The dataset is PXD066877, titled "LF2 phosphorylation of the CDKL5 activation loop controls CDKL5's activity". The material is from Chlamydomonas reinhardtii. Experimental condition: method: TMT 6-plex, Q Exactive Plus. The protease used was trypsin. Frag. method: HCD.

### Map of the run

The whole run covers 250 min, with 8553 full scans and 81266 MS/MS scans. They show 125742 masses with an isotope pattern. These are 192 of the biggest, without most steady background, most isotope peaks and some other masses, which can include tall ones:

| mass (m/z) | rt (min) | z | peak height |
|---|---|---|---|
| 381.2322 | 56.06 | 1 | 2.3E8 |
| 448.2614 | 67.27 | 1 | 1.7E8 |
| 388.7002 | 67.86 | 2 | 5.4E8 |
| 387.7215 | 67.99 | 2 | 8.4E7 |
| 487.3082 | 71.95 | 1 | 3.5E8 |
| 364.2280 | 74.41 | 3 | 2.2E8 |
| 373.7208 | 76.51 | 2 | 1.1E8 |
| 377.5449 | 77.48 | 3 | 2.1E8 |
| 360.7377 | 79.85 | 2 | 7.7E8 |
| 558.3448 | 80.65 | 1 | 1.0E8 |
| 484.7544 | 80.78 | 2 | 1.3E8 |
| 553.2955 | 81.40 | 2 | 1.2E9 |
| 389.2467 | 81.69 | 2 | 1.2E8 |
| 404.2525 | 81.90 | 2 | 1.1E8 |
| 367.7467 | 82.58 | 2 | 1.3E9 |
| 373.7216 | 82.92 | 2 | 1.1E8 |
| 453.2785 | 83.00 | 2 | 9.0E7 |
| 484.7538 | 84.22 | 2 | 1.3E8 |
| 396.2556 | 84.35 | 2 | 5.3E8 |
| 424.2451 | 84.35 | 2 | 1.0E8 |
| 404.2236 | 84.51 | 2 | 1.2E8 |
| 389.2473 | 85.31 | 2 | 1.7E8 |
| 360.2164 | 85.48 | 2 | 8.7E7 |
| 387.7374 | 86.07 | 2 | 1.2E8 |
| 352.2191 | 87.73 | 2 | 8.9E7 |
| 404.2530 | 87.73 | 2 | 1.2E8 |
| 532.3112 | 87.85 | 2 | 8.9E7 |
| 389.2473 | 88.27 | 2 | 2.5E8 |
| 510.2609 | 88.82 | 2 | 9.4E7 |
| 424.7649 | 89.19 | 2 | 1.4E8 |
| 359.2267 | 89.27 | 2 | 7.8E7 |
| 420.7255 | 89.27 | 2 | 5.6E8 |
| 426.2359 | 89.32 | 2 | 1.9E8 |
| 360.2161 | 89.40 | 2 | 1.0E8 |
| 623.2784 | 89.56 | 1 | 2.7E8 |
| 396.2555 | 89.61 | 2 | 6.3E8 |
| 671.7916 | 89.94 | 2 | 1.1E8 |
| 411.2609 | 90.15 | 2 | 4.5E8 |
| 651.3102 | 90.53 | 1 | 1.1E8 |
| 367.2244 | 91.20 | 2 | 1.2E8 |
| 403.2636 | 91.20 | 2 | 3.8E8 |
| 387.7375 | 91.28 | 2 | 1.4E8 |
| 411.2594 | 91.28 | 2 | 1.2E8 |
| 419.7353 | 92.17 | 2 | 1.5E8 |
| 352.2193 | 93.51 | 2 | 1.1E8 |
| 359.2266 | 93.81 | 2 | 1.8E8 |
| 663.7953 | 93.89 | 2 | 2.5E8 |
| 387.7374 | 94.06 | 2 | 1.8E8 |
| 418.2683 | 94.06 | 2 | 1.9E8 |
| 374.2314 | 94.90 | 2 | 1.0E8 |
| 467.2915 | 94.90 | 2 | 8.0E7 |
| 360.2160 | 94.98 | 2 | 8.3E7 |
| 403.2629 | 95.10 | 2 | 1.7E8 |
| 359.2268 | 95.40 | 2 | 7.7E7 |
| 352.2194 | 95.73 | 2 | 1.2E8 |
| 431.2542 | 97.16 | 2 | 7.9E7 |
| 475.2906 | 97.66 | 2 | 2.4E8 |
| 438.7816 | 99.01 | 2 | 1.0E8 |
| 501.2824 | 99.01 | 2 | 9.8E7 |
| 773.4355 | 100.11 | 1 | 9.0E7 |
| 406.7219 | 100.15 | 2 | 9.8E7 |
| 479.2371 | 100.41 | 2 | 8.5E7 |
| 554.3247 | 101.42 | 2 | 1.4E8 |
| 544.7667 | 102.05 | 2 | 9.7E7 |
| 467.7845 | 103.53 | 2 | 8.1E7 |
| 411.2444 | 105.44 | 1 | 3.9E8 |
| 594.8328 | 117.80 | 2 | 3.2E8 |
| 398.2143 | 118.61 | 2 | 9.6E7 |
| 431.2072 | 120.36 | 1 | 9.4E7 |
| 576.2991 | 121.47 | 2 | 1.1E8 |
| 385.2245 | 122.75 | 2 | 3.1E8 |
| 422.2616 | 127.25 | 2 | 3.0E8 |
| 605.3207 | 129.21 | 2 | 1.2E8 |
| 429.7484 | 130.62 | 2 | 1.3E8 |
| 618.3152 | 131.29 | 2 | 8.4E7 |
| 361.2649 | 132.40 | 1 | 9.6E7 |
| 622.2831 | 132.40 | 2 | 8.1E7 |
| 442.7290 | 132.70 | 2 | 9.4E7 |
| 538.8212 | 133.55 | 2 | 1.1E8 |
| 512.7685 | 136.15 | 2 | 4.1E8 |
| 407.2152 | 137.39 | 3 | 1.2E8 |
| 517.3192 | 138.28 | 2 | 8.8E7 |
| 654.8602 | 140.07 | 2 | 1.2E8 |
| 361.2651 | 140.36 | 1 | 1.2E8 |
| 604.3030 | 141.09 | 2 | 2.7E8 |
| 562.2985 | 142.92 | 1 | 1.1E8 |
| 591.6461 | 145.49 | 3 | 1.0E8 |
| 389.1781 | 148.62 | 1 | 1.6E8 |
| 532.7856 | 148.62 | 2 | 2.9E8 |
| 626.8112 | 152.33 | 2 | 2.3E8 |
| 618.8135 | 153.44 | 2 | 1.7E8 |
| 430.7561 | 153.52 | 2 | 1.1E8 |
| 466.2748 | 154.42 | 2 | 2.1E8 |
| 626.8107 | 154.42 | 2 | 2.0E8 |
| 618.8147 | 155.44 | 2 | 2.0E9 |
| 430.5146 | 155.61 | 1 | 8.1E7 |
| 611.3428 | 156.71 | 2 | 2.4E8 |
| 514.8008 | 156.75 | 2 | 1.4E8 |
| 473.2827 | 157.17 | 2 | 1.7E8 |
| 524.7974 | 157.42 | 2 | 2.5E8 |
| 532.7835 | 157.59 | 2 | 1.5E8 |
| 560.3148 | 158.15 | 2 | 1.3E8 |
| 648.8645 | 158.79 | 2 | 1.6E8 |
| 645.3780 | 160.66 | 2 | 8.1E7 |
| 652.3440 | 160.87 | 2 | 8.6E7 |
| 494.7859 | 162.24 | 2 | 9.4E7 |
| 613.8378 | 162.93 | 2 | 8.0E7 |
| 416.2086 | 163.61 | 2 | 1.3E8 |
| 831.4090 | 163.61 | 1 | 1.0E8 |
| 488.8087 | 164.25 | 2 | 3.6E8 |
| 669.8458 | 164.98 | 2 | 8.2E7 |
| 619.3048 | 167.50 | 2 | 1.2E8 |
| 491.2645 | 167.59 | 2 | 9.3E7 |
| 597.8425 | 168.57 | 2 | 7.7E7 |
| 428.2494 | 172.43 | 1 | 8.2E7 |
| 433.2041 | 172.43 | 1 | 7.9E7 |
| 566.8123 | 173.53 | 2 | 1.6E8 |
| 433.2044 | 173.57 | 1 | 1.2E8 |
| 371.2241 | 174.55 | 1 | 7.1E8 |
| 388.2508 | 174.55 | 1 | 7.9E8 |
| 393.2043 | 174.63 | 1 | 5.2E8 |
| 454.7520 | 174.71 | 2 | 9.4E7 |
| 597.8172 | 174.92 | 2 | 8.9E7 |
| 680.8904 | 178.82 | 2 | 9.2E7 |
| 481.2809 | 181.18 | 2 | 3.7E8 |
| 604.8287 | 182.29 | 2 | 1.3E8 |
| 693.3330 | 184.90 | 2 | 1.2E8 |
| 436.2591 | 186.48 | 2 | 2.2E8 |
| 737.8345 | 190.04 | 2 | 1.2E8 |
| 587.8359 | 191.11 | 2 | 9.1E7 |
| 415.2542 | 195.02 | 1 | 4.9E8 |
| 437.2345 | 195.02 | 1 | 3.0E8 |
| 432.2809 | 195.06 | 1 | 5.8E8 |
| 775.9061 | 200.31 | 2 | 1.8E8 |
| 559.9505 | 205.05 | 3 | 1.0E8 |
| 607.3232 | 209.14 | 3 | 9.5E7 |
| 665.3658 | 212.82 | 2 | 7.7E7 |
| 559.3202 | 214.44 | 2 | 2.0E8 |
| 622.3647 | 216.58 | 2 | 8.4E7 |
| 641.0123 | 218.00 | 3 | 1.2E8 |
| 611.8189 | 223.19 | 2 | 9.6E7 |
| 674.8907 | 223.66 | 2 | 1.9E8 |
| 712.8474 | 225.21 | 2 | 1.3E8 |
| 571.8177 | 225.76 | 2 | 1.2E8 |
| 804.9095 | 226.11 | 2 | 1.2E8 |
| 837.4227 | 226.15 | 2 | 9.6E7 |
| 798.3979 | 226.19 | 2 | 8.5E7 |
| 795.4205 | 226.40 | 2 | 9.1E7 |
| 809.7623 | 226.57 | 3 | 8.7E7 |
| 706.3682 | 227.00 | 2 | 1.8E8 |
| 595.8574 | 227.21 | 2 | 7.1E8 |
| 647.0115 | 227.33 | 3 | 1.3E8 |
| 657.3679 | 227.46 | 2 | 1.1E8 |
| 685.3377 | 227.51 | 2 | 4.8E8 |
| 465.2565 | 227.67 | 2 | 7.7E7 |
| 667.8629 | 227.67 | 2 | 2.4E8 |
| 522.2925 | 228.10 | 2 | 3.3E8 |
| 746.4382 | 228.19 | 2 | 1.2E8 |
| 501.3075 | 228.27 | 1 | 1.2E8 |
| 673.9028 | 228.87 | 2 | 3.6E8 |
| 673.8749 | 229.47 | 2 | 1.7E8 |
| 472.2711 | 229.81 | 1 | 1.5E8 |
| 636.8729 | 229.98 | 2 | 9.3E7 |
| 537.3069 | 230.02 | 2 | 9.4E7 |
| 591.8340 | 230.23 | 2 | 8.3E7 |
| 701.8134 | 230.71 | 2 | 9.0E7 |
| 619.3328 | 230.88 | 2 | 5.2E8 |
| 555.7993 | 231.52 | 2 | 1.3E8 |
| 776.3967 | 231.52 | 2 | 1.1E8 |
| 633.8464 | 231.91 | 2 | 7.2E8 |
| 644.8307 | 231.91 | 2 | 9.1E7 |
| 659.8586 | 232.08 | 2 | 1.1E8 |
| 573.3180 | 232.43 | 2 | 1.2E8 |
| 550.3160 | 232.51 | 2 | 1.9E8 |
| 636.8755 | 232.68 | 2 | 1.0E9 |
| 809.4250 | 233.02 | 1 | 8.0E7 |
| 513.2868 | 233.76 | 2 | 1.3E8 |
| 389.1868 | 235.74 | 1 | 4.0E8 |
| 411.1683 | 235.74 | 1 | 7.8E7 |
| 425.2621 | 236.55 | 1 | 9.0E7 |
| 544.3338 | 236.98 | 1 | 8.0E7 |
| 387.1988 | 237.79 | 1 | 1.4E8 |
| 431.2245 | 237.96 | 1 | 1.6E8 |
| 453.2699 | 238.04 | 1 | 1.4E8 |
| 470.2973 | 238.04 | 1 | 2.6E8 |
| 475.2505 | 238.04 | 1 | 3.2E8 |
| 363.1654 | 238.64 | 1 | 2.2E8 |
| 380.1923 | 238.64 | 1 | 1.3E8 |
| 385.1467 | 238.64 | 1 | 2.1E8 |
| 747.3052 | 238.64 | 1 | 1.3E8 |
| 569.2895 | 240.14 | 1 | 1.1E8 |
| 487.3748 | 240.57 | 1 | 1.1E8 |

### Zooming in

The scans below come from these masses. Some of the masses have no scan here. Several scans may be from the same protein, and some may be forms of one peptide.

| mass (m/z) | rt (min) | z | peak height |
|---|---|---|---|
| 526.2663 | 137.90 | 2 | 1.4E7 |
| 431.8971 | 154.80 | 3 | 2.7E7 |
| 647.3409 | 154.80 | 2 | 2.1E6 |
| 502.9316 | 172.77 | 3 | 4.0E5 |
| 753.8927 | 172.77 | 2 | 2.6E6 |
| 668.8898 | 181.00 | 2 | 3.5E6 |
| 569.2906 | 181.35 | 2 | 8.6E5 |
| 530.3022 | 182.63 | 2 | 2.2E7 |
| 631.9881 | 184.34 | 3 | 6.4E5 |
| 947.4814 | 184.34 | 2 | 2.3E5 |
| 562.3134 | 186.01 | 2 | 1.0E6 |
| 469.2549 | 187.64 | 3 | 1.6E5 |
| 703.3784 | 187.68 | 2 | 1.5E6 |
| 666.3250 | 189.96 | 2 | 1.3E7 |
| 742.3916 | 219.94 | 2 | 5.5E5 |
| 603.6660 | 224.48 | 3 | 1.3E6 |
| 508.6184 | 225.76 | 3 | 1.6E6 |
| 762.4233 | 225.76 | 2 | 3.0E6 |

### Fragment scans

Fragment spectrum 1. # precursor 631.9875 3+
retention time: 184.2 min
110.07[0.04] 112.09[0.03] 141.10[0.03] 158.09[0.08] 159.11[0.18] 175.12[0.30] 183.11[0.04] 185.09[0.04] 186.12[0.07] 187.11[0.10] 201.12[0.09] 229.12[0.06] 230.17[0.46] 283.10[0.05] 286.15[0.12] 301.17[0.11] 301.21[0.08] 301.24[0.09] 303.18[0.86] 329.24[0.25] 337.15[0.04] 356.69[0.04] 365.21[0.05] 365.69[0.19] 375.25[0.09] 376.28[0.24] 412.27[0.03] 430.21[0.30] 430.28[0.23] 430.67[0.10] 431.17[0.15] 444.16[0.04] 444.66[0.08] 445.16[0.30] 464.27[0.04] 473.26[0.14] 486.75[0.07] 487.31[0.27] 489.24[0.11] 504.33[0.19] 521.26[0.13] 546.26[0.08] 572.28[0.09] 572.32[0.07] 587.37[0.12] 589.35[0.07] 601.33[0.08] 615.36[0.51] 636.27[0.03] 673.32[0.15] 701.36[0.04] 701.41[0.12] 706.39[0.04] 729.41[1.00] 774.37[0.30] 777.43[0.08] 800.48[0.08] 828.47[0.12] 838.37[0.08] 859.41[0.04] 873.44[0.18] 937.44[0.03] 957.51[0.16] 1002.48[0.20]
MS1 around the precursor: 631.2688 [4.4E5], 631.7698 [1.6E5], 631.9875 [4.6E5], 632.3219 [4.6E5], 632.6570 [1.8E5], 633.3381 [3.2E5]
Fragment ions:
112.09 → imm. R-NH3
158.09 → y1-NH3
175.12 → y1
183.11 → VT-H2O internal
201.12 → VT internal
229.12 → VE internal
230.17 → tag ion
286.15 → y2-NH3
301.24 → a1
303.18 → y2
329.24 → b1
412.27 → b2-H2O
430.28 → b2
487.31 → b3
489.24 → y4
572.28 → y5-CH4SO
587.37 → a4
615.36 → b4
636.27 → y5
673.32 → y6-CH4SO
701.41 → a5
729.41 → b5
774.37 → y7-CH4SO
800.48 → a6
828.47 → b6
838.37 → y7
873.44 → y8-CH4SO
937.44 → y8
957.51 → b7
1002.48 → y9-CH4SO
Possible identities:
  [TMT6plex]-VTGQNVEVTTM[Oxidation]ADQR (99%)

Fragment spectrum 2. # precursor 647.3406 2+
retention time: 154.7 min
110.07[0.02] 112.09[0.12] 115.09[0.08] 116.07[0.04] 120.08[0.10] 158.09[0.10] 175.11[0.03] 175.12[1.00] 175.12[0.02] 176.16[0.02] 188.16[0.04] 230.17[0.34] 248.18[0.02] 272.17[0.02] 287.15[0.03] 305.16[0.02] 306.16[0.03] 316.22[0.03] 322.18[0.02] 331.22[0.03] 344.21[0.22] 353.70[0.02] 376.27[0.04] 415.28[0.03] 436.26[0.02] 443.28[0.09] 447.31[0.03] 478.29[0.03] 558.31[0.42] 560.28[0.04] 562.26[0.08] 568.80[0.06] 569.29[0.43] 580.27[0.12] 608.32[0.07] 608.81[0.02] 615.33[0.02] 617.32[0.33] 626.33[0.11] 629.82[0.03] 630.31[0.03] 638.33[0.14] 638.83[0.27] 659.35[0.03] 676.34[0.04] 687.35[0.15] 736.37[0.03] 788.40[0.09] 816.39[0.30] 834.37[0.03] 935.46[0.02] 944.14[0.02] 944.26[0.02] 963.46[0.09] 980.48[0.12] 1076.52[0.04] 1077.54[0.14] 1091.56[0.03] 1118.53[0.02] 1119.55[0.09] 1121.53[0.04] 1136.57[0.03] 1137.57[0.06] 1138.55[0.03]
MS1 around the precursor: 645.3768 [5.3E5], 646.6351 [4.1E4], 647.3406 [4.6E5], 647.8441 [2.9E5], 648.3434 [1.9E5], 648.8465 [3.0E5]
Fragment ions:
112.09 → imm. R-NH3
120.08 → imm. F
158.09 → y1-NH3
175.12 → y1
230.17 → tag ion
316.22 → a1
331.22 → y2
344.21 → b1
415.28 → a2
443.28 → b2
478.29 → y3
558.31 → b3
560.28 → b7++
638.33 → prec-H2O++
638.83 → prec-NH3++
659.35 → a4
687.35 → b4
736.37 → y5
788.40 → a5
816.39 → b5
834.37 → y6-NH3
935.46 → a6
963.46 → b6
1091.56 → a7
1119.55 → b7
Possible identities:
  [TMT6plex]-NVDEEFRR (99%)

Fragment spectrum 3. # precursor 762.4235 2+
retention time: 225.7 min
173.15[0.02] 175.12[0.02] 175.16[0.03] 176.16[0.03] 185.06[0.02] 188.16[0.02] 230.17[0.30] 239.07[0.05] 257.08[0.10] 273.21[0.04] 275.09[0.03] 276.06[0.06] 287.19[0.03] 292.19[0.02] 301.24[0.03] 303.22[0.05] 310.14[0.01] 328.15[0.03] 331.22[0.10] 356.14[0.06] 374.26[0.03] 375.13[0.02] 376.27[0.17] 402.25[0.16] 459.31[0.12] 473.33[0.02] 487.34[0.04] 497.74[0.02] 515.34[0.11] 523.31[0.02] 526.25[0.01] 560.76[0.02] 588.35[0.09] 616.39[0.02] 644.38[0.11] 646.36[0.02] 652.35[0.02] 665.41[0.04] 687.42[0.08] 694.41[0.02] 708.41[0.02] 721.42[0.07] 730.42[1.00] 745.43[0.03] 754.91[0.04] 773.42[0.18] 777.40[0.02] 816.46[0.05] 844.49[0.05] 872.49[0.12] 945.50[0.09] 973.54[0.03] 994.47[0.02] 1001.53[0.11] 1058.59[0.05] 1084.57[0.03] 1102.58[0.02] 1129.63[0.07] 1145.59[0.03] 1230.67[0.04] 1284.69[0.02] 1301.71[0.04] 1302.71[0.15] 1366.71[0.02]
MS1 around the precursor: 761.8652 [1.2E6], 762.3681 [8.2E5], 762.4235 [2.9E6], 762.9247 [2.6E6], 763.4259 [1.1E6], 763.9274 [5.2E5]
Fragment ions:
230.17 → tag ion
303.22 → a1
331.22 → b1
374.26 → a2
376.27 → y1
402.25 → b2
459.31 → y2-CH4SO
487.34 → a3
515.34 → b3
523.31 → y2
588.35 → y3-CH4SO
616.39 → a4
644.38 → b4
652.35 → y3
687.42 → y4-CH4SO
730.42 → prec-CH4SO++
745.43 → a5
773.42 → b5
816.46 → y5-CH4SO
844.49 → a6
872.49 → b6
945.50 → y6-CH4SO
973.54 → a7
1001.53 → b7
1058.59 → y7-CH4SO
1084.57 → b8-CH4SO
1129.63 → y8-CH4SO
Possible identities:
  [TMT6plex]-TAIEEVEM[Oxidation]K[TMT6plex] (99%)

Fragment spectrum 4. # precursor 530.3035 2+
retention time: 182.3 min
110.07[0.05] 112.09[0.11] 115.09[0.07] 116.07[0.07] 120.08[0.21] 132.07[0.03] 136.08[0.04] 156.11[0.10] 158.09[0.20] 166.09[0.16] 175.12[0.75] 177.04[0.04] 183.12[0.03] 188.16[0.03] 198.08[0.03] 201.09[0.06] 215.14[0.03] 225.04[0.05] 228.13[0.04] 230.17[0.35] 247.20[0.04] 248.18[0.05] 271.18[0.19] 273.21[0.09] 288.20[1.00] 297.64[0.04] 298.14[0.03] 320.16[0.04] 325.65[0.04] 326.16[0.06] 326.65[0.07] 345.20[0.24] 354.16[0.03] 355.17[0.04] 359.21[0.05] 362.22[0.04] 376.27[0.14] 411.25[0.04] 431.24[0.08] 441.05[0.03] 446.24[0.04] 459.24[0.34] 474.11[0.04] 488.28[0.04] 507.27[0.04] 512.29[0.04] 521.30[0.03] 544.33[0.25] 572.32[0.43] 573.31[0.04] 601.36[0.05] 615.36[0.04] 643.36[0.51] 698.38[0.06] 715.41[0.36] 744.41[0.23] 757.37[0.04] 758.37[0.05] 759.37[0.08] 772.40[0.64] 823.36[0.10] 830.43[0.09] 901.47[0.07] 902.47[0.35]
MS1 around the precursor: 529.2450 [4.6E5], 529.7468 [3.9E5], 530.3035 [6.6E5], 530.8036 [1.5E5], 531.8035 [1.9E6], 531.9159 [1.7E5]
Fragment ions:
112.09 → imm. R-NH3
158.09 → y1-NH3
175.12 → y1
201.09 → AE internal
228.13 → NI internal
230.17 → tag ion
271.18 → y2-NH3
288.20 → y2
345.20 → b1
431.24 → a2
459.24 → b2
488.28 → y4
521.30 → prec-H2O++
544.33 → a3
572.32 → b3
601.36 → y5
615.36 → a4
643.36 → b4
698.38 → y6-NH3
715.41 → y6
744.41 → a5
772.40 → b5
Possible identities:
  [TMT6plex]-DNIAEIR (99%)

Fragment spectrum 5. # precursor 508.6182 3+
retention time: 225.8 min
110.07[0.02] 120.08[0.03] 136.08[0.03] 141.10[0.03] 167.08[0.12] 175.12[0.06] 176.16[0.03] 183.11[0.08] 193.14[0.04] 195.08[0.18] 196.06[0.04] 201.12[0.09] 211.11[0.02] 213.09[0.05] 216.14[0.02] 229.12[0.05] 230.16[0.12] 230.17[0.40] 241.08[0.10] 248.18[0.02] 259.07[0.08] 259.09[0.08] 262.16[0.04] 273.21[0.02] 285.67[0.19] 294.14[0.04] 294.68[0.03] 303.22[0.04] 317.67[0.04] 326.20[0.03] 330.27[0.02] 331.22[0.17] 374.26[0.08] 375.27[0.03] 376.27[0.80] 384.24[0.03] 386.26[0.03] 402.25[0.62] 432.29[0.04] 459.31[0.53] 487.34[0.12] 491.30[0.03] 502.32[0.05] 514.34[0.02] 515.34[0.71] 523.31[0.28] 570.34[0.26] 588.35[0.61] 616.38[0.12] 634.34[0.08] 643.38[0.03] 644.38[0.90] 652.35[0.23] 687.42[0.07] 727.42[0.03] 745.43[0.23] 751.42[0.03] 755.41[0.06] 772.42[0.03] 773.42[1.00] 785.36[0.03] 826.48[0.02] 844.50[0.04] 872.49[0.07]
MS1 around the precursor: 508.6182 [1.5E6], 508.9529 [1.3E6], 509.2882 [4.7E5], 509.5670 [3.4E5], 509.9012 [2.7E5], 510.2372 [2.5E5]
Same neutral mass as scan 3, in a different charge state and at about the same time. Recurring here: scan 3's b2, b3, b4, b5, b6, y1, y2 and y3.
Fragment ions:
201.12 → EV-CO internal
211.11 → EV-H2O internal
229.12 → EV internal
230.16 → y2-CH4SO++
230.17 → tag ion
241.08 → EE-H2O internal
259.09 → EE internal
262.16 → y2++
303.22 → a1
317.67 → y3-H2O++
331.22 → b1
374.26 → a2
376.27 → y1
384.24 → b2-H2O
402.25 → b2
459.31 → y2-CH4SO
487.34 → a3
515.34 → b3
523.31 → y2
588.35 → y3-CH4SO
616.38 → a4
634.34 → y3-H2O
644.38 → b4
652.35 → y3
687.42 → y4-CH4SO
745.43 → a5
751.42 → y4
755.41 → b5-H2O
773.42 → b5
844.50 → a6
872.49 → b6
Possible identities:
  [TMT6plex]-TAIEEVEM[Oxidation]K[TMT6plex] (99%)

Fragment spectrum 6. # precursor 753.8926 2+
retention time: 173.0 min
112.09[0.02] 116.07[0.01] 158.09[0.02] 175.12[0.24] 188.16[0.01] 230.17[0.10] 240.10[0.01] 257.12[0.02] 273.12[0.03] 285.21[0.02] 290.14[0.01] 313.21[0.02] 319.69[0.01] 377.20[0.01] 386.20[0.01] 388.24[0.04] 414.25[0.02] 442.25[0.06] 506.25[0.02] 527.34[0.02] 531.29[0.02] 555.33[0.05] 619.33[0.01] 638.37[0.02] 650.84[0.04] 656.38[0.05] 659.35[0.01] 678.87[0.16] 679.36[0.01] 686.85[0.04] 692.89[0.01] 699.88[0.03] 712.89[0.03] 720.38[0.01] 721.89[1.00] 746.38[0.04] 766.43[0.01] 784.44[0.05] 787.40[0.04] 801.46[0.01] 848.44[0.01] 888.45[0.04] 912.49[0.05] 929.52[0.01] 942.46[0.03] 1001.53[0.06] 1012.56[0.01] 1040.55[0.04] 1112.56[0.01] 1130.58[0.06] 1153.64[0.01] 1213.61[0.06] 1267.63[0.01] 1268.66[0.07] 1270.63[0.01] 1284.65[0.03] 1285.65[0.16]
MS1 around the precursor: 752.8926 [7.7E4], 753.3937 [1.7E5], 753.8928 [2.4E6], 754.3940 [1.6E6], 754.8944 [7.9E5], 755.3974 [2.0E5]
Fragment ions:
112.09 → imm. R-NH3
158.09 → y1-NH3
175.12 → y1
230.17 → tag ion
273.12 → y2-NH3
290.14 → y2
377.20 → b1
386.20 → y3-NH3
442.25 → b2-CH4SO
506.25 → b2
531.29 → y4
555.33 → b3-CH4SO
619.33 → b3
656.38 → b4-CH4SO
659.35 → y5
720.38 → b4
721.89 → prec-CH4SO++
784.44 → b5-CH4SO
787.40 → y6
848.44 → b5
888.45 → y7
912.49 → b6-CH4SO
1001.53 → y8
1040.55 → b7-CH4SO
1112.56 → y9-H2O
1130.58 → y9
1153.64 → b8-CH4SO
1268.66 → b9-CH4SO
Possible identities:
  [TMT6plex]-M[Oxidation]ELTQQQIDR (99%)

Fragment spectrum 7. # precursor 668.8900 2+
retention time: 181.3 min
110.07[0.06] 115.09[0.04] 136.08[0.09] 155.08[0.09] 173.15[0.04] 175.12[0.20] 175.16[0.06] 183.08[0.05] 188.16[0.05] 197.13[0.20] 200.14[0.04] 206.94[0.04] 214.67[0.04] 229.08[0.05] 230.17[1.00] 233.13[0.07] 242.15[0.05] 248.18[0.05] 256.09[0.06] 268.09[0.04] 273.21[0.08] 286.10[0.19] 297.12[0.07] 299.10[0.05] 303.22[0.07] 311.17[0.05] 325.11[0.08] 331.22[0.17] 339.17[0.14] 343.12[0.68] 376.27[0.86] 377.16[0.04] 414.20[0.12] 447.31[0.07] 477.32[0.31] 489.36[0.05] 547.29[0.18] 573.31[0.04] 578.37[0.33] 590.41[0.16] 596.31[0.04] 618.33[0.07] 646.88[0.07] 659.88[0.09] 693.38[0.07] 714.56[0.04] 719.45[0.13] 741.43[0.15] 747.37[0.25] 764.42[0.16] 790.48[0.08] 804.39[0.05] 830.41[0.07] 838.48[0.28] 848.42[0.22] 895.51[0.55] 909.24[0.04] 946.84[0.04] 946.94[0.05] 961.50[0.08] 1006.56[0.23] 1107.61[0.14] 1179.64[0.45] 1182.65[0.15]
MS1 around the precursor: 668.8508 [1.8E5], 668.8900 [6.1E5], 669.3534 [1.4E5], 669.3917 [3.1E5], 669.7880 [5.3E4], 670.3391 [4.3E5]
Fragment ions:
230.17 → tag ion
303.22 → a1
331.22 → b1
376.27 → y1
489.36 → y2
547.29 → b3
590.41 → y3
618.33 → b4
659.88 → prec-H2O++
719.45 → y4
747.37 → b5
790.48 → y5
830.41 → b6-H2O
848.42 → b6
961.50 → b7
1006.56 → y7
Possible identities:
  [TMT6plex]-TSEAETLK[TMT6plex] (99%)

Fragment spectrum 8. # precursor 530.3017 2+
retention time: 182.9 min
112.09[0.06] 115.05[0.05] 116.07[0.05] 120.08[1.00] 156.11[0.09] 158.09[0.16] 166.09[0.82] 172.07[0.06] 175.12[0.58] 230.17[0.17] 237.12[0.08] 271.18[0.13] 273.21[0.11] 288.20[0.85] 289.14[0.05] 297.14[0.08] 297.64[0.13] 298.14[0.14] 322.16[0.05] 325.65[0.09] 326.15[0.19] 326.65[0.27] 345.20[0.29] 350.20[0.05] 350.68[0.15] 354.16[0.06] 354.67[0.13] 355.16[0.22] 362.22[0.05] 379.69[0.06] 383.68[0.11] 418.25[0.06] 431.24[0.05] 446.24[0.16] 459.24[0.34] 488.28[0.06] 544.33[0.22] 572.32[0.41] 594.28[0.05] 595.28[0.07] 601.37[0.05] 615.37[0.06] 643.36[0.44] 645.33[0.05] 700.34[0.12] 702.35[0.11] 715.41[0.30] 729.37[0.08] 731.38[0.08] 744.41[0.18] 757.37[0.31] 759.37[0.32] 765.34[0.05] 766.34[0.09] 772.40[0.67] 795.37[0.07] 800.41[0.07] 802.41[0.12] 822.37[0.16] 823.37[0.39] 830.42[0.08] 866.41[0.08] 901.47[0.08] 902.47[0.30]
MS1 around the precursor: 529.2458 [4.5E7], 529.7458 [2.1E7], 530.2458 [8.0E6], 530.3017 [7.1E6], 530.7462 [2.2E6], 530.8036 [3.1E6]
The same precursor as scan 4. Recurring here: scan 4's b3, b4, b5, y1, y2, y4, y5 and y6.
Fragment ions:
112.09 → imm. R-NH3
158.09 → y1-NH3
175.12 → y1
230.17 → tag ion
271.18 → y2-NH3
288.20 → y2
345.20 → b1
431.24 → a2
459.24 → b2
488.28 → y4
544.33 → a3
572.32 → b3
601.37 → y5
615.37 → a4
643.36 → b4
715.41 → y6
744.41 → a5
772.40 → b5
Possible identities:
  [TMT6plex]-DNIAEIR (98%)

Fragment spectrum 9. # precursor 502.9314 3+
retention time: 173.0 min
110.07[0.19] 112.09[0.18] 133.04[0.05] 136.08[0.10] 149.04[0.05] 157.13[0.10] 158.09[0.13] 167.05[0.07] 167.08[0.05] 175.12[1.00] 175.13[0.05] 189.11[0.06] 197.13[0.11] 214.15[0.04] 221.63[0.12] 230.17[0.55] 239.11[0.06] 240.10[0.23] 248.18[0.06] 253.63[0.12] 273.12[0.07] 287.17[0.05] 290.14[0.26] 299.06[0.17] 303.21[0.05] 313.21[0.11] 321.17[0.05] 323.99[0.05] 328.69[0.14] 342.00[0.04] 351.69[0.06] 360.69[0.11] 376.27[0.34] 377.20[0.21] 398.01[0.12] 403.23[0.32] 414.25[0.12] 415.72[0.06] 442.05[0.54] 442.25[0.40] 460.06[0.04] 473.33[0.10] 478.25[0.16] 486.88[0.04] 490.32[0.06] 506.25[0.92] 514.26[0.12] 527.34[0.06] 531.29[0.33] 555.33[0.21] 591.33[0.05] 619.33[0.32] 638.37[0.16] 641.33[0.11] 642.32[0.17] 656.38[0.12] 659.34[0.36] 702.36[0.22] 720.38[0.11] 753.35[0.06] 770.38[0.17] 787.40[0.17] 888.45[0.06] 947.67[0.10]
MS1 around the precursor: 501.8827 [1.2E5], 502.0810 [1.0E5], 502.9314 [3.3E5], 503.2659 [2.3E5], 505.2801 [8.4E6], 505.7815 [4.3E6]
Same neutral mass as scan 6, at another charge and at about the same time. The peaks in common include that scan's b3, b4, y1, y2, y4, y5, y6 and y7.
Fragment ions:
112.09 → imm. R-NH3
158.09 → y1-NH3
175.12 → y1
230.17 → tag ion
273.12 → y2-NH3
290.14 → y2
321.17 → y5-H2O++
377.20 → b1
403.23 → y3
442.25 → b2-CH4SO
478.25 → a2
506.25 → b2
514.26 → y4-NH3
531.29 → y4
555.33 → b3-CH4SO
591.33 → a3
619.33 → b3
641.33 → y5-H2O
642.32 → y5-NH3
656.38 → b4-CH4SO
659.34 → y5
720.38 → b4
770.38 → y6-NH3
787.40 → y6
888.45 → y7
Possible identities:
  [TMT6plex]-M[Oxidation]ELTQQQIDR (99%)

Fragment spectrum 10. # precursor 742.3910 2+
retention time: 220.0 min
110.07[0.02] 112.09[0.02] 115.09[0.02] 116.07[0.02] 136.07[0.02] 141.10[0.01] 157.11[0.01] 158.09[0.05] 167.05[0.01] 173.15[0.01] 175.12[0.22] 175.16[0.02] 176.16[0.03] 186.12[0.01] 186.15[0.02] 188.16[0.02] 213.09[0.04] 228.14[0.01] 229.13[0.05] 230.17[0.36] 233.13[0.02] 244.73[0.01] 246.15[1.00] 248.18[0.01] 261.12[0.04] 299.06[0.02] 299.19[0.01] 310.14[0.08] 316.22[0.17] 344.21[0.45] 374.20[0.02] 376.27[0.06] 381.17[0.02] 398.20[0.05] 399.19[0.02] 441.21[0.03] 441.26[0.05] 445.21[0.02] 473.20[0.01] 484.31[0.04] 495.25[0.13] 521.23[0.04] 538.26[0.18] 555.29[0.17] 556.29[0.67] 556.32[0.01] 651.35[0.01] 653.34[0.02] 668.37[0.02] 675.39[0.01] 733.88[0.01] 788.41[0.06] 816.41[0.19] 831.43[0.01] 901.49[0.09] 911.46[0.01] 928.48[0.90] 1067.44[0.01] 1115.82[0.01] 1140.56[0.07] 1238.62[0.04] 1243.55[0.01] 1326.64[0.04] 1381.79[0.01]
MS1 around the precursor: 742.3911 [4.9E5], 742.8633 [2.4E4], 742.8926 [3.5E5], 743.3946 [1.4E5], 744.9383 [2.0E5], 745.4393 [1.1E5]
Fragment ions:
112.09 → imm. R-NH3
136.07 → imm. Y
157.11 → y1-H2O
158.09 → y1-NH3
175.12 → y1
213.09 → PD internal
228.14 → y2-H2O
229.13 → y2-NH3
230.17 → tag ion
233.13 → PY-CO internal
246.15 → y2
261.12 → PY internal
310.14 → PDP internal
316.22 → a1
344.21 → b1
374.20 → PYL internal
381.17 → PPDA internal
441.21 → y4-NH3
441.26 → b2
473.20 → PDPY internal
538.26 → y5-NH3
555.29 → y5
556.29 → b3
651.35 → y6-NH3
653.34 → b4
668.37 → y6
733.88 → prec-NH3++
788.41 → a5
816.41 → b5
831.43 → y7
911.46 → y8-NH3
928.48 → y8
1140.56 → y10
1238.62 → b9
Possible identities:
  [TMT6plex]-NPDPYLPPDAR (99%)

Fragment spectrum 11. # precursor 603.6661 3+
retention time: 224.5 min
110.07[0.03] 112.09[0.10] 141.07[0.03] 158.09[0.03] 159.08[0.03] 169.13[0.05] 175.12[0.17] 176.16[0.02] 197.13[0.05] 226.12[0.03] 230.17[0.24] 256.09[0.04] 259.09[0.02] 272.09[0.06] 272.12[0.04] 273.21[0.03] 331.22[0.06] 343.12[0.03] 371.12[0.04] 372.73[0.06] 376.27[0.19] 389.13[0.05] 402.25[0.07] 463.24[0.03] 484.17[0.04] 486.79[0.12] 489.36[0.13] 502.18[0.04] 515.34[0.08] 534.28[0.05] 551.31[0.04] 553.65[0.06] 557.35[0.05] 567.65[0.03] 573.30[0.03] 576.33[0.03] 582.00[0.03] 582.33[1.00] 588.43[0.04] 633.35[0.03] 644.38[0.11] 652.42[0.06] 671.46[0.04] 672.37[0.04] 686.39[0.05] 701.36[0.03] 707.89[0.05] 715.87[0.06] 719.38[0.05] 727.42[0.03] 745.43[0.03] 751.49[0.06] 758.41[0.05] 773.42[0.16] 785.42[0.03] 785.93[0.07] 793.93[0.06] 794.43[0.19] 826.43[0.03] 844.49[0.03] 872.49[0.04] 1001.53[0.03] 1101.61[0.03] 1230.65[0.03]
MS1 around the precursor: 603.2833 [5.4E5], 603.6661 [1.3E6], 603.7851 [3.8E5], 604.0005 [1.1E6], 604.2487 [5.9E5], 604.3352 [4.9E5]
Compared with scan 5, this peptide measures about 285.14 Da heavier. The peaks in common include scan 5's b1, b2, b3, b4, b5 and b6.
Fragment ions:
112.09 → imm. R-NH3
158.09 → y1-NH3
175.12 → y1
230.17 → tag ion
331.22 → b1
402.25 → b2
515.34 → b3
582.33 → prec-CH4SO+++
644.38 → b4
745.43 → a5
773.42 → b5
844.49 → a6
872.49 → b6
1001.53 → b7
1101.61 → y7-CH4SO
1230.65 → y8-CH4SO
Possible identities:
  [TMT6plex]-TAIEEVEM[Oxidation]K[TMT6plex]ER (95%)

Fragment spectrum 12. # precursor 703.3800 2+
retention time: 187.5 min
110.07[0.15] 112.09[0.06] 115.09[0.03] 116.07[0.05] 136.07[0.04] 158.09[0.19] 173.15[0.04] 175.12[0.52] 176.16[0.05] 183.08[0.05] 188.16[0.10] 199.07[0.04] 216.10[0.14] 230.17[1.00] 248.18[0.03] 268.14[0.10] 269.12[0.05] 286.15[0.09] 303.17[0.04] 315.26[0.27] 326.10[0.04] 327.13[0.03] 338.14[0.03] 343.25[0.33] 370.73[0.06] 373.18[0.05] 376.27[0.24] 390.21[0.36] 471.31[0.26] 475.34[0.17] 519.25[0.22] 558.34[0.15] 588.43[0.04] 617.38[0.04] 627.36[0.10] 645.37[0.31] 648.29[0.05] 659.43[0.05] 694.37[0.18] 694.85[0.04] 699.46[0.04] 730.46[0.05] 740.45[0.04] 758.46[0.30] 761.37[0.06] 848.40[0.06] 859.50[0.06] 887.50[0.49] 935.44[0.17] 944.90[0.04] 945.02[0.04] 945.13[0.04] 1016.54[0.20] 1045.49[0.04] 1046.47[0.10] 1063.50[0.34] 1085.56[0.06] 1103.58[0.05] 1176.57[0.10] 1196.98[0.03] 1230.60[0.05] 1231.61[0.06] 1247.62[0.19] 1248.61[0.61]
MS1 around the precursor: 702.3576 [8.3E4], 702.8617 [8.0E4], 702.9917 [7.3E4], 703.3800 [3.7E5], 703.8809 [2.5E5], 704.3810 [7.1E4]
Fragment ions:
112.09 → imm. R-NH3
158.09 → y1-NH3
175.12 → y1
216.10 → QS internal
230.17 → tag ion
286.15 → y2-NH3
303.17 → y2
315.26 → a1
343.25 → b1
373.18 → y3-NH3
390.21 → y3
471.31 → b2
519.25 → y4
558.34 → b3
617.38 → a4
627.36 → b4-H2O
645.37 → b4
648.29 → y5
694.37 → prec-H2O++
694.85 → prec-NH3++
730.46 → a5
740.45 → b5-H2O
758.46 → b5
761.37 → y6
848.40 → y7
859.50 → a6
887.50 → b6
935.44 → y8
1016.54 → b7
1045.49 → y9-H2O
1046.47 → y9-NH3
1063.50 → y9
1085.56 → b8-H2O
1103.58 → b8
Possible identities:
  [TMT6plex]-LQSSLEESQR (99%)

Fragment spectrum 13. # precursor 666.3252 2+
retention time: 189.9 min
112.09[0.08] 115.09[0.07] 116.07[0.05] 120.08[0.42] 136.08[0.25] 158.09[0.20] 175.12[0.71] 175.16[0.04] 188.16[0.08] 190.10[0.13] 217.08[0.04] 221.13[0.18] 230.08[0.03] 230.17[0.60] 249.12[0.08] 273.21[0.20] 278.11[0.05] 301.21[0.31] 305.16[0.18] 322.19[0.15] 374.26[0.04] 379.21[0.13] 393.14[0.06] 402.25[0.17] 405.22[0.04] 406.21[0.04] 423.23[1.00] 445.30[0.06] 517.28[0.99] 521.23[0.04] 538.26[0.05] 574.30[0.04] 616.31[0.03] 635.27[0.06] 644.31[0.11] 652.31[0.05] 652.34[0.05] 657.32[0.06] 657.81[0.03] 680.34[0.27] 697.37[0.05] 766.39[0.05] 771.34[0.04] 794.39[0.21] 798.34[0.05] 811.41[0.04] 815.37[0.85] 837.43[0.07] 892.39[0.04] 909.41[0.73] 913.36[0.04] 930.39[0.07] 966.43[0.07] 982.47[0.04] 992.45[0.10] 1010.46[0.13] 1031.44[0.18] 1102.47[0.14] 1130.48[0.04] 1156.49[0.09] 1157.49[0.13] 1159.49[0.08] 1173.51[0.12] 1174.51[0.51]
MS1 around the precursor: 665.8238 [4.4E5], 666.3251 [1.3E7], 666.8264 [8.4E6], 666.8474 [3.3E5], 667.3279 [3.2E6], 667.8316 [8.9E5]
Fragment ions:
112.09 → imm. R-NH3
120.08 → imm. F
136.08 → imm. Y
158.09 → y1-NH3
175.12 → y1
217.08 → TD internal
221.13 → TF-CO internal
230.08 → ND internal
230.17 → tag ion
249.12 → TF internal
273.21 → a1
278.11 → YN internal
301.21 → b1
305.16 → y2-NH3
322.19 → y2
374.26 → a2
393.14 → DYN internal
402.25 → b2
405.22 → y3-H2O
406.21 → y3-NH3
423.23 → y3
517.28 → b3
521.23 → y4-NH3
538.26 → y4
635.27 → y5-NH3
652.31 → y5
657.32 → prec-H2O++
657.81 → prec-NH3++
680.34 → b4
766.39 → a5
794.39 → b5
798.34 → y6-NH3
815.37 → y6
892.39 → b6-NH3
909.41 → b6
913.36 → y7-NH3
930.39 → y7
982.47 → a7
992.45 → b7-H2O
1010.46 → b7
1031.44 → y8
Possible identities:
  [TMT6plex]-ATDYNDTFR (99%)

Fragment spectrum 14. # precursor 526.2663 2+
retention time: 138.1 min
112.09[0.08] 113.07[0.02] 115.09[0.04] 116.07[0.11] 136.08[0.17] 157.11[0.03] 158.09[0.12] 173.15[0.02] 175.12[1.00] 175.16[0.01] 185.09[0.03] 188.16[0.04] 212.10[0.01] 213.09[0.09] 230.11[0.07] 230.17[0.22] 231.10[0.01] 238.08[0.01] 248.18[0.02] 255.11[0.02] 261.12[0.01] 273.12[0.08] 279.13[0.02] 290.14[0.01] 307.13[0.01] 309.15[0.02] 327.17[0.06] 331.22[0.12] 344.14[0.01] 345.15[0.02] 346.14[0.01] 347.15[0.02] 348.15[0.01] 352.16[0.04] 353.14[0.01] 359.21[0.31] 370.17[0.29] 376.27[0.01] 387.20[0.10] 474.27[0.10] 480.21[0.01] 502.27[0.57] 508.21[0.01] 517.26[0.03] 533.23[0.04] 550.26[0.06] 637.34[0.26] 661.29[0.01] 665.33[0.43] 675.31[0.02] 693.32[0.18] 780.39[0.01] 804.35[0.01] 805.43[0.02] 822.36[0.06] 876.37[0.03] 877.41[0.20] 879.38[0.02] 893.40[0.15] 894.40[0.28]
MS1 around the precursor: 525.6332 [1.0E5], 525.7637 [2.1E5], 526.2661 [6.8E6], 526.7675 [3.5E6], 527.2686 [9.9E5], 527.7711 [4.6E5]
Fragment ions:
112.09 → imm. R-NH3
136.08 → imm. Y
157.11 → y1-H2O
158.09 → y1-NH3
175.12 → y1
185.09 → PD-CO internal
213.09 → PD internal
261.12 → YP internal
273.12 → y2-NH3
290.14 → y2
370.17 → y3-NH3
387.20 → y3
474.27 → a5
502.27 → b5
517.26 → prec-H2O++
533.23 → y4-NH3
550.26 → y4
637.34 → a6
665.33 → b6
877.41 → b8
Possible identities:
  IVTMGYPDR (85%)

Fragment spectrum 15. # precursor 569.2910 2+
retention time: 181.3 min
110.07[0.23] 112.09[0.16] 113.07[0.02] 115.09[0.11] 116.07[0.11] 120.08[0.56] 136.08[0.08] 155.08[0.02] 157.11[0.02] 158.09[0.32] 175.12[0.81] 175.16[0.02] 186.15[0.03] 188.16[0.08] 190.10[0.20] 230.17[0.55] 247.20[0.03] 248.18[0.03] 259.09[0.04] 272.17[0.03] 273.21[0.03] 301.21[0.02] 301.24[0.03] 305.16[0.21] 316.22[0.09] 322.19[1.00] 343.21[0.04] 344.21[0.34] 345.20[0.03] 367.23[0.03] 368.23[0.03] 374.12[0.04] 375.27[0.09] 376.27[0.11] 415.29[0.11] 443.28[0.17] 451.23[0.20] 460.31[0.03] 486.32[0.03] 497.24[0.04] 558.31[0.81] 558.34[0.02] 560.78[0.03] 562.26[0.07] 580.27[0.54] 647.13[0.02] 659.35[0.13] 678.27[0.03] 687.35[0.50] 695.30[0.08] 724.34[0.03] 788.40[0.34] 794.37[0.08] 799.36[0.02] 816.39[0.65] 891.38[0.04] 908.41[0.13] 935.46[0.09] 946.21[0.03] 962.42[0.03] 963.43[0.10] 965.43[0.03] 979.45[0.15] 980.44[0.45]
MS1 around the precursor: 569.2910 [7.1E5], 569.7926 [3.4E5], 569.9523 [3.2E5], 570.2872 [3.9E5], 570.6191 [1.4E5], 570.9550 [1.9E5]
Compared with scan 2, this peptide measures about 156.10 Da lighter. Recurring here: scan 2's b1, b2, b3, b4, b5 and y1. Moved by the same mass: that scan's y3 to 322.19 (y2 here), y5 to 580.27 (y4 here).
Fragment ions:
112.09 → imm. R-NH3
120.08 → imm. F
157.11 → y1-H2O
158.09 → y1-NH3
175.12 → y1
230.17 → tag ion
259.09 → EE internal
305.16 → y2-NH3
316.22 → a1
322.19 → y2
344.21 → b1
374.12 → DEE internal
415.29 → a2
443.28 → b2
451.23 → y3
558.31 → b3
560.78 → prec-NH3++
562.26 → y4-H2O
580.27 → y4
659.35 → a4
678.27 → y5-NH3
687.35 → b4
695.30 → y5
788.40 → a5
794.37 → y6
799.36 → b5-NH3
816.39 → b5
Possible identities:
  [TMT6plex]-NVDEEFR (99%)

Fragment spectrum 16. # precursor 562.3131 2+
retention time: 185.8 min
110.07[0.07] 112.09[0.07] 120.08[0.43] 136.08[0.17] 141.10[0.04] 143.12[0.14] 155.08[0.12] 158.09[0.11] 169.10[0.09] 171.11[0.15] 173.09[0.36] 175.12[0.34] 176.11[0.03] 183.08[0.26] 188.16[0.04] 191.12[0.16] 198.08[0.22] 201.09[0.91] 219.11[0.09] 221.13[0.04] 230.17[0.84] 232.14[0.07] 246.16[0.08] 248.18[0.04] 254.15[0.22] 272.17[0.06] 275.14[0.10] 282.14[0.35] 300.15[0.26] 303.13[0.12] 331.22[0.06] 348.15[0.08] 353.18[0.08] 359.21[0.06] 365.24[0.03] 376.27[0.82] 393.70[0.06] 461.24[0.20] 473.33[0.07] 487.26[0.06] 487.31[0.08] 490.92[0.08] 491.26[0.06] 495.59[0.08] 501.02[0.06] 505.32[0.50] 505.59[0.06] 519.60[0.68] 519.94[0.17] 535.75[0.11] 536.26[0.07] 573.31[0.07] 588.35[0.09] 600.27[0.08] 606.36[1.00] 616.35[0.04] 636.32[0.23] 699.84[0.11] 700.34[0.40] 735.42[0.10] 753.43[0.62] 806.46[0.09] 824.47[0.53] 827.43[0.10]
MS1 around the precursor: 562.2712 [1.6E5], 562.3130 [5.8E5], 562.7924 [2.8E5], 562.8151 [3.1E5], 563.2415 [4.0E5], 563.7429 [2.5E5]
Fragment ions:
120.08 → imm. F
143.12 → AV-CO internal
171.11 → AV internal
173.09 → a2
183.08 → b2-H2O
191.12 → AF-CO internal
201.09 → b2
219.11 → AF internal
230.17 → tag ion
282.14 → b3-H2O
300.15 → b3
353.18 → b4-H2O
376.27 → y1
487.31 → y2-H2O
505.32 → y2
588.35 → y3-H2O
606.36 → y3
735.42 → y4-H2O
753.43 → y4
806.46 → y5-H2O
824.47 → y5
Possible identities:
  EAVAFTEK[TMT6plex] (99%)

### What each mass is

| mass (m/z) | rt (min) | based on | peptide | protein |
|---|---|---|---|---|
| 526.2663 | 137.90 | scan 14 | IVTMGYPDR | DHC1B |
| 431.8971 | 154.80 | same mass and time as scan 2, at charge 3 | [TMT6plex]-NVDEEFRR | DHC1B |
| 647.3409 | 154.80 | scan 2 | [TMT6plex]-NVDEEFRR | DHC1B |
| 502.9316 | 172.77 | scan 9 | [TMT6plex]-M[Oxidation]ELTQQQIDR | DHC1B |
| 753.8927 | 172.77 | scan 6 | [TMT6plex]-M[Oxidation]ELTQQQIDR | DHC1B |
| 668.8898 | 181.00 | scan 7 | [TMT6plex]-TSEAETLK[TMT6plex] | DHC1B |
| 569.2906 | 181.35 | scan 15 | [TMT6plex]-NVDEEFR | DHC1B |
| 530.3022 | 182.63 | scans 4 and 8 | [TMT6plex]-DNIAEIR | DHC1B |
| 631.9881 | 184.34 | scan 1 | [TMT6plex]-VTGQNVEVTTM[Oxidation]ADQR | DHC1B |
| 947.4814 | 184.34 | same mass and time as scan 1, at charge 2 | [TMT6plex]-VTGQNVEVTTM[Oxidation]ADQR | DHC1B |
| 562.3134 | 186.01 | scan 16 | EAVAFTEK[TMT6plex] | DHC1B |
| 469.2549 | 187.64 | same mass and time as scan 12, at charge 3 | [TMT6plex]-LQSSLEESQR | DHC1B |
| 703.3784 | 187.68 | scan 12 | [TMT6plex]-LQSSLEESQR | DHC1B |
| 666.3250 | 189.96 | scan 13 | [TMT6plex]-ATDYNDTFR | DHC1B |
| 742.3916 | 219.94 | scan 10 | [TMT6plex]-NPDPYLPPDAR | DHC1B |
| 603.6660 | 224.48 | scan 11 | [TMT6plex]-TAIEEVEM[Oxidation]K[TMT6plex]ER | DHC1B |
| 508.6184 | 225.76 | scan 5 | [TMT6plex]-TAIEEVEM[Oxidation]K[TMT6plex] | DHC1B |
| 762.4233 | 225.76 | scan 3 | [TMT6plex]-TAIEEVEM[Oxidation]K[TMT6plex] | DHC1B |

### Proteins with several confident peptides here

- Scans 1, 2, 3, 4, 5, 6, 7, 8, 9, 10, 11, 12, 13, 14, 15 and 16: 13 peptides of Cytoplasmic dynein 2 heavy chain 1 (DHC1B, Q9SMH5). These scans cover residues 1433-1440, 1602-1609, 2007-2016, 2471-2479, 2976-2986, 3014-3020, 3132-3141, 3168-3175, 3314-3328, 3378-3386 and 3393-3403 of its 4334 residues.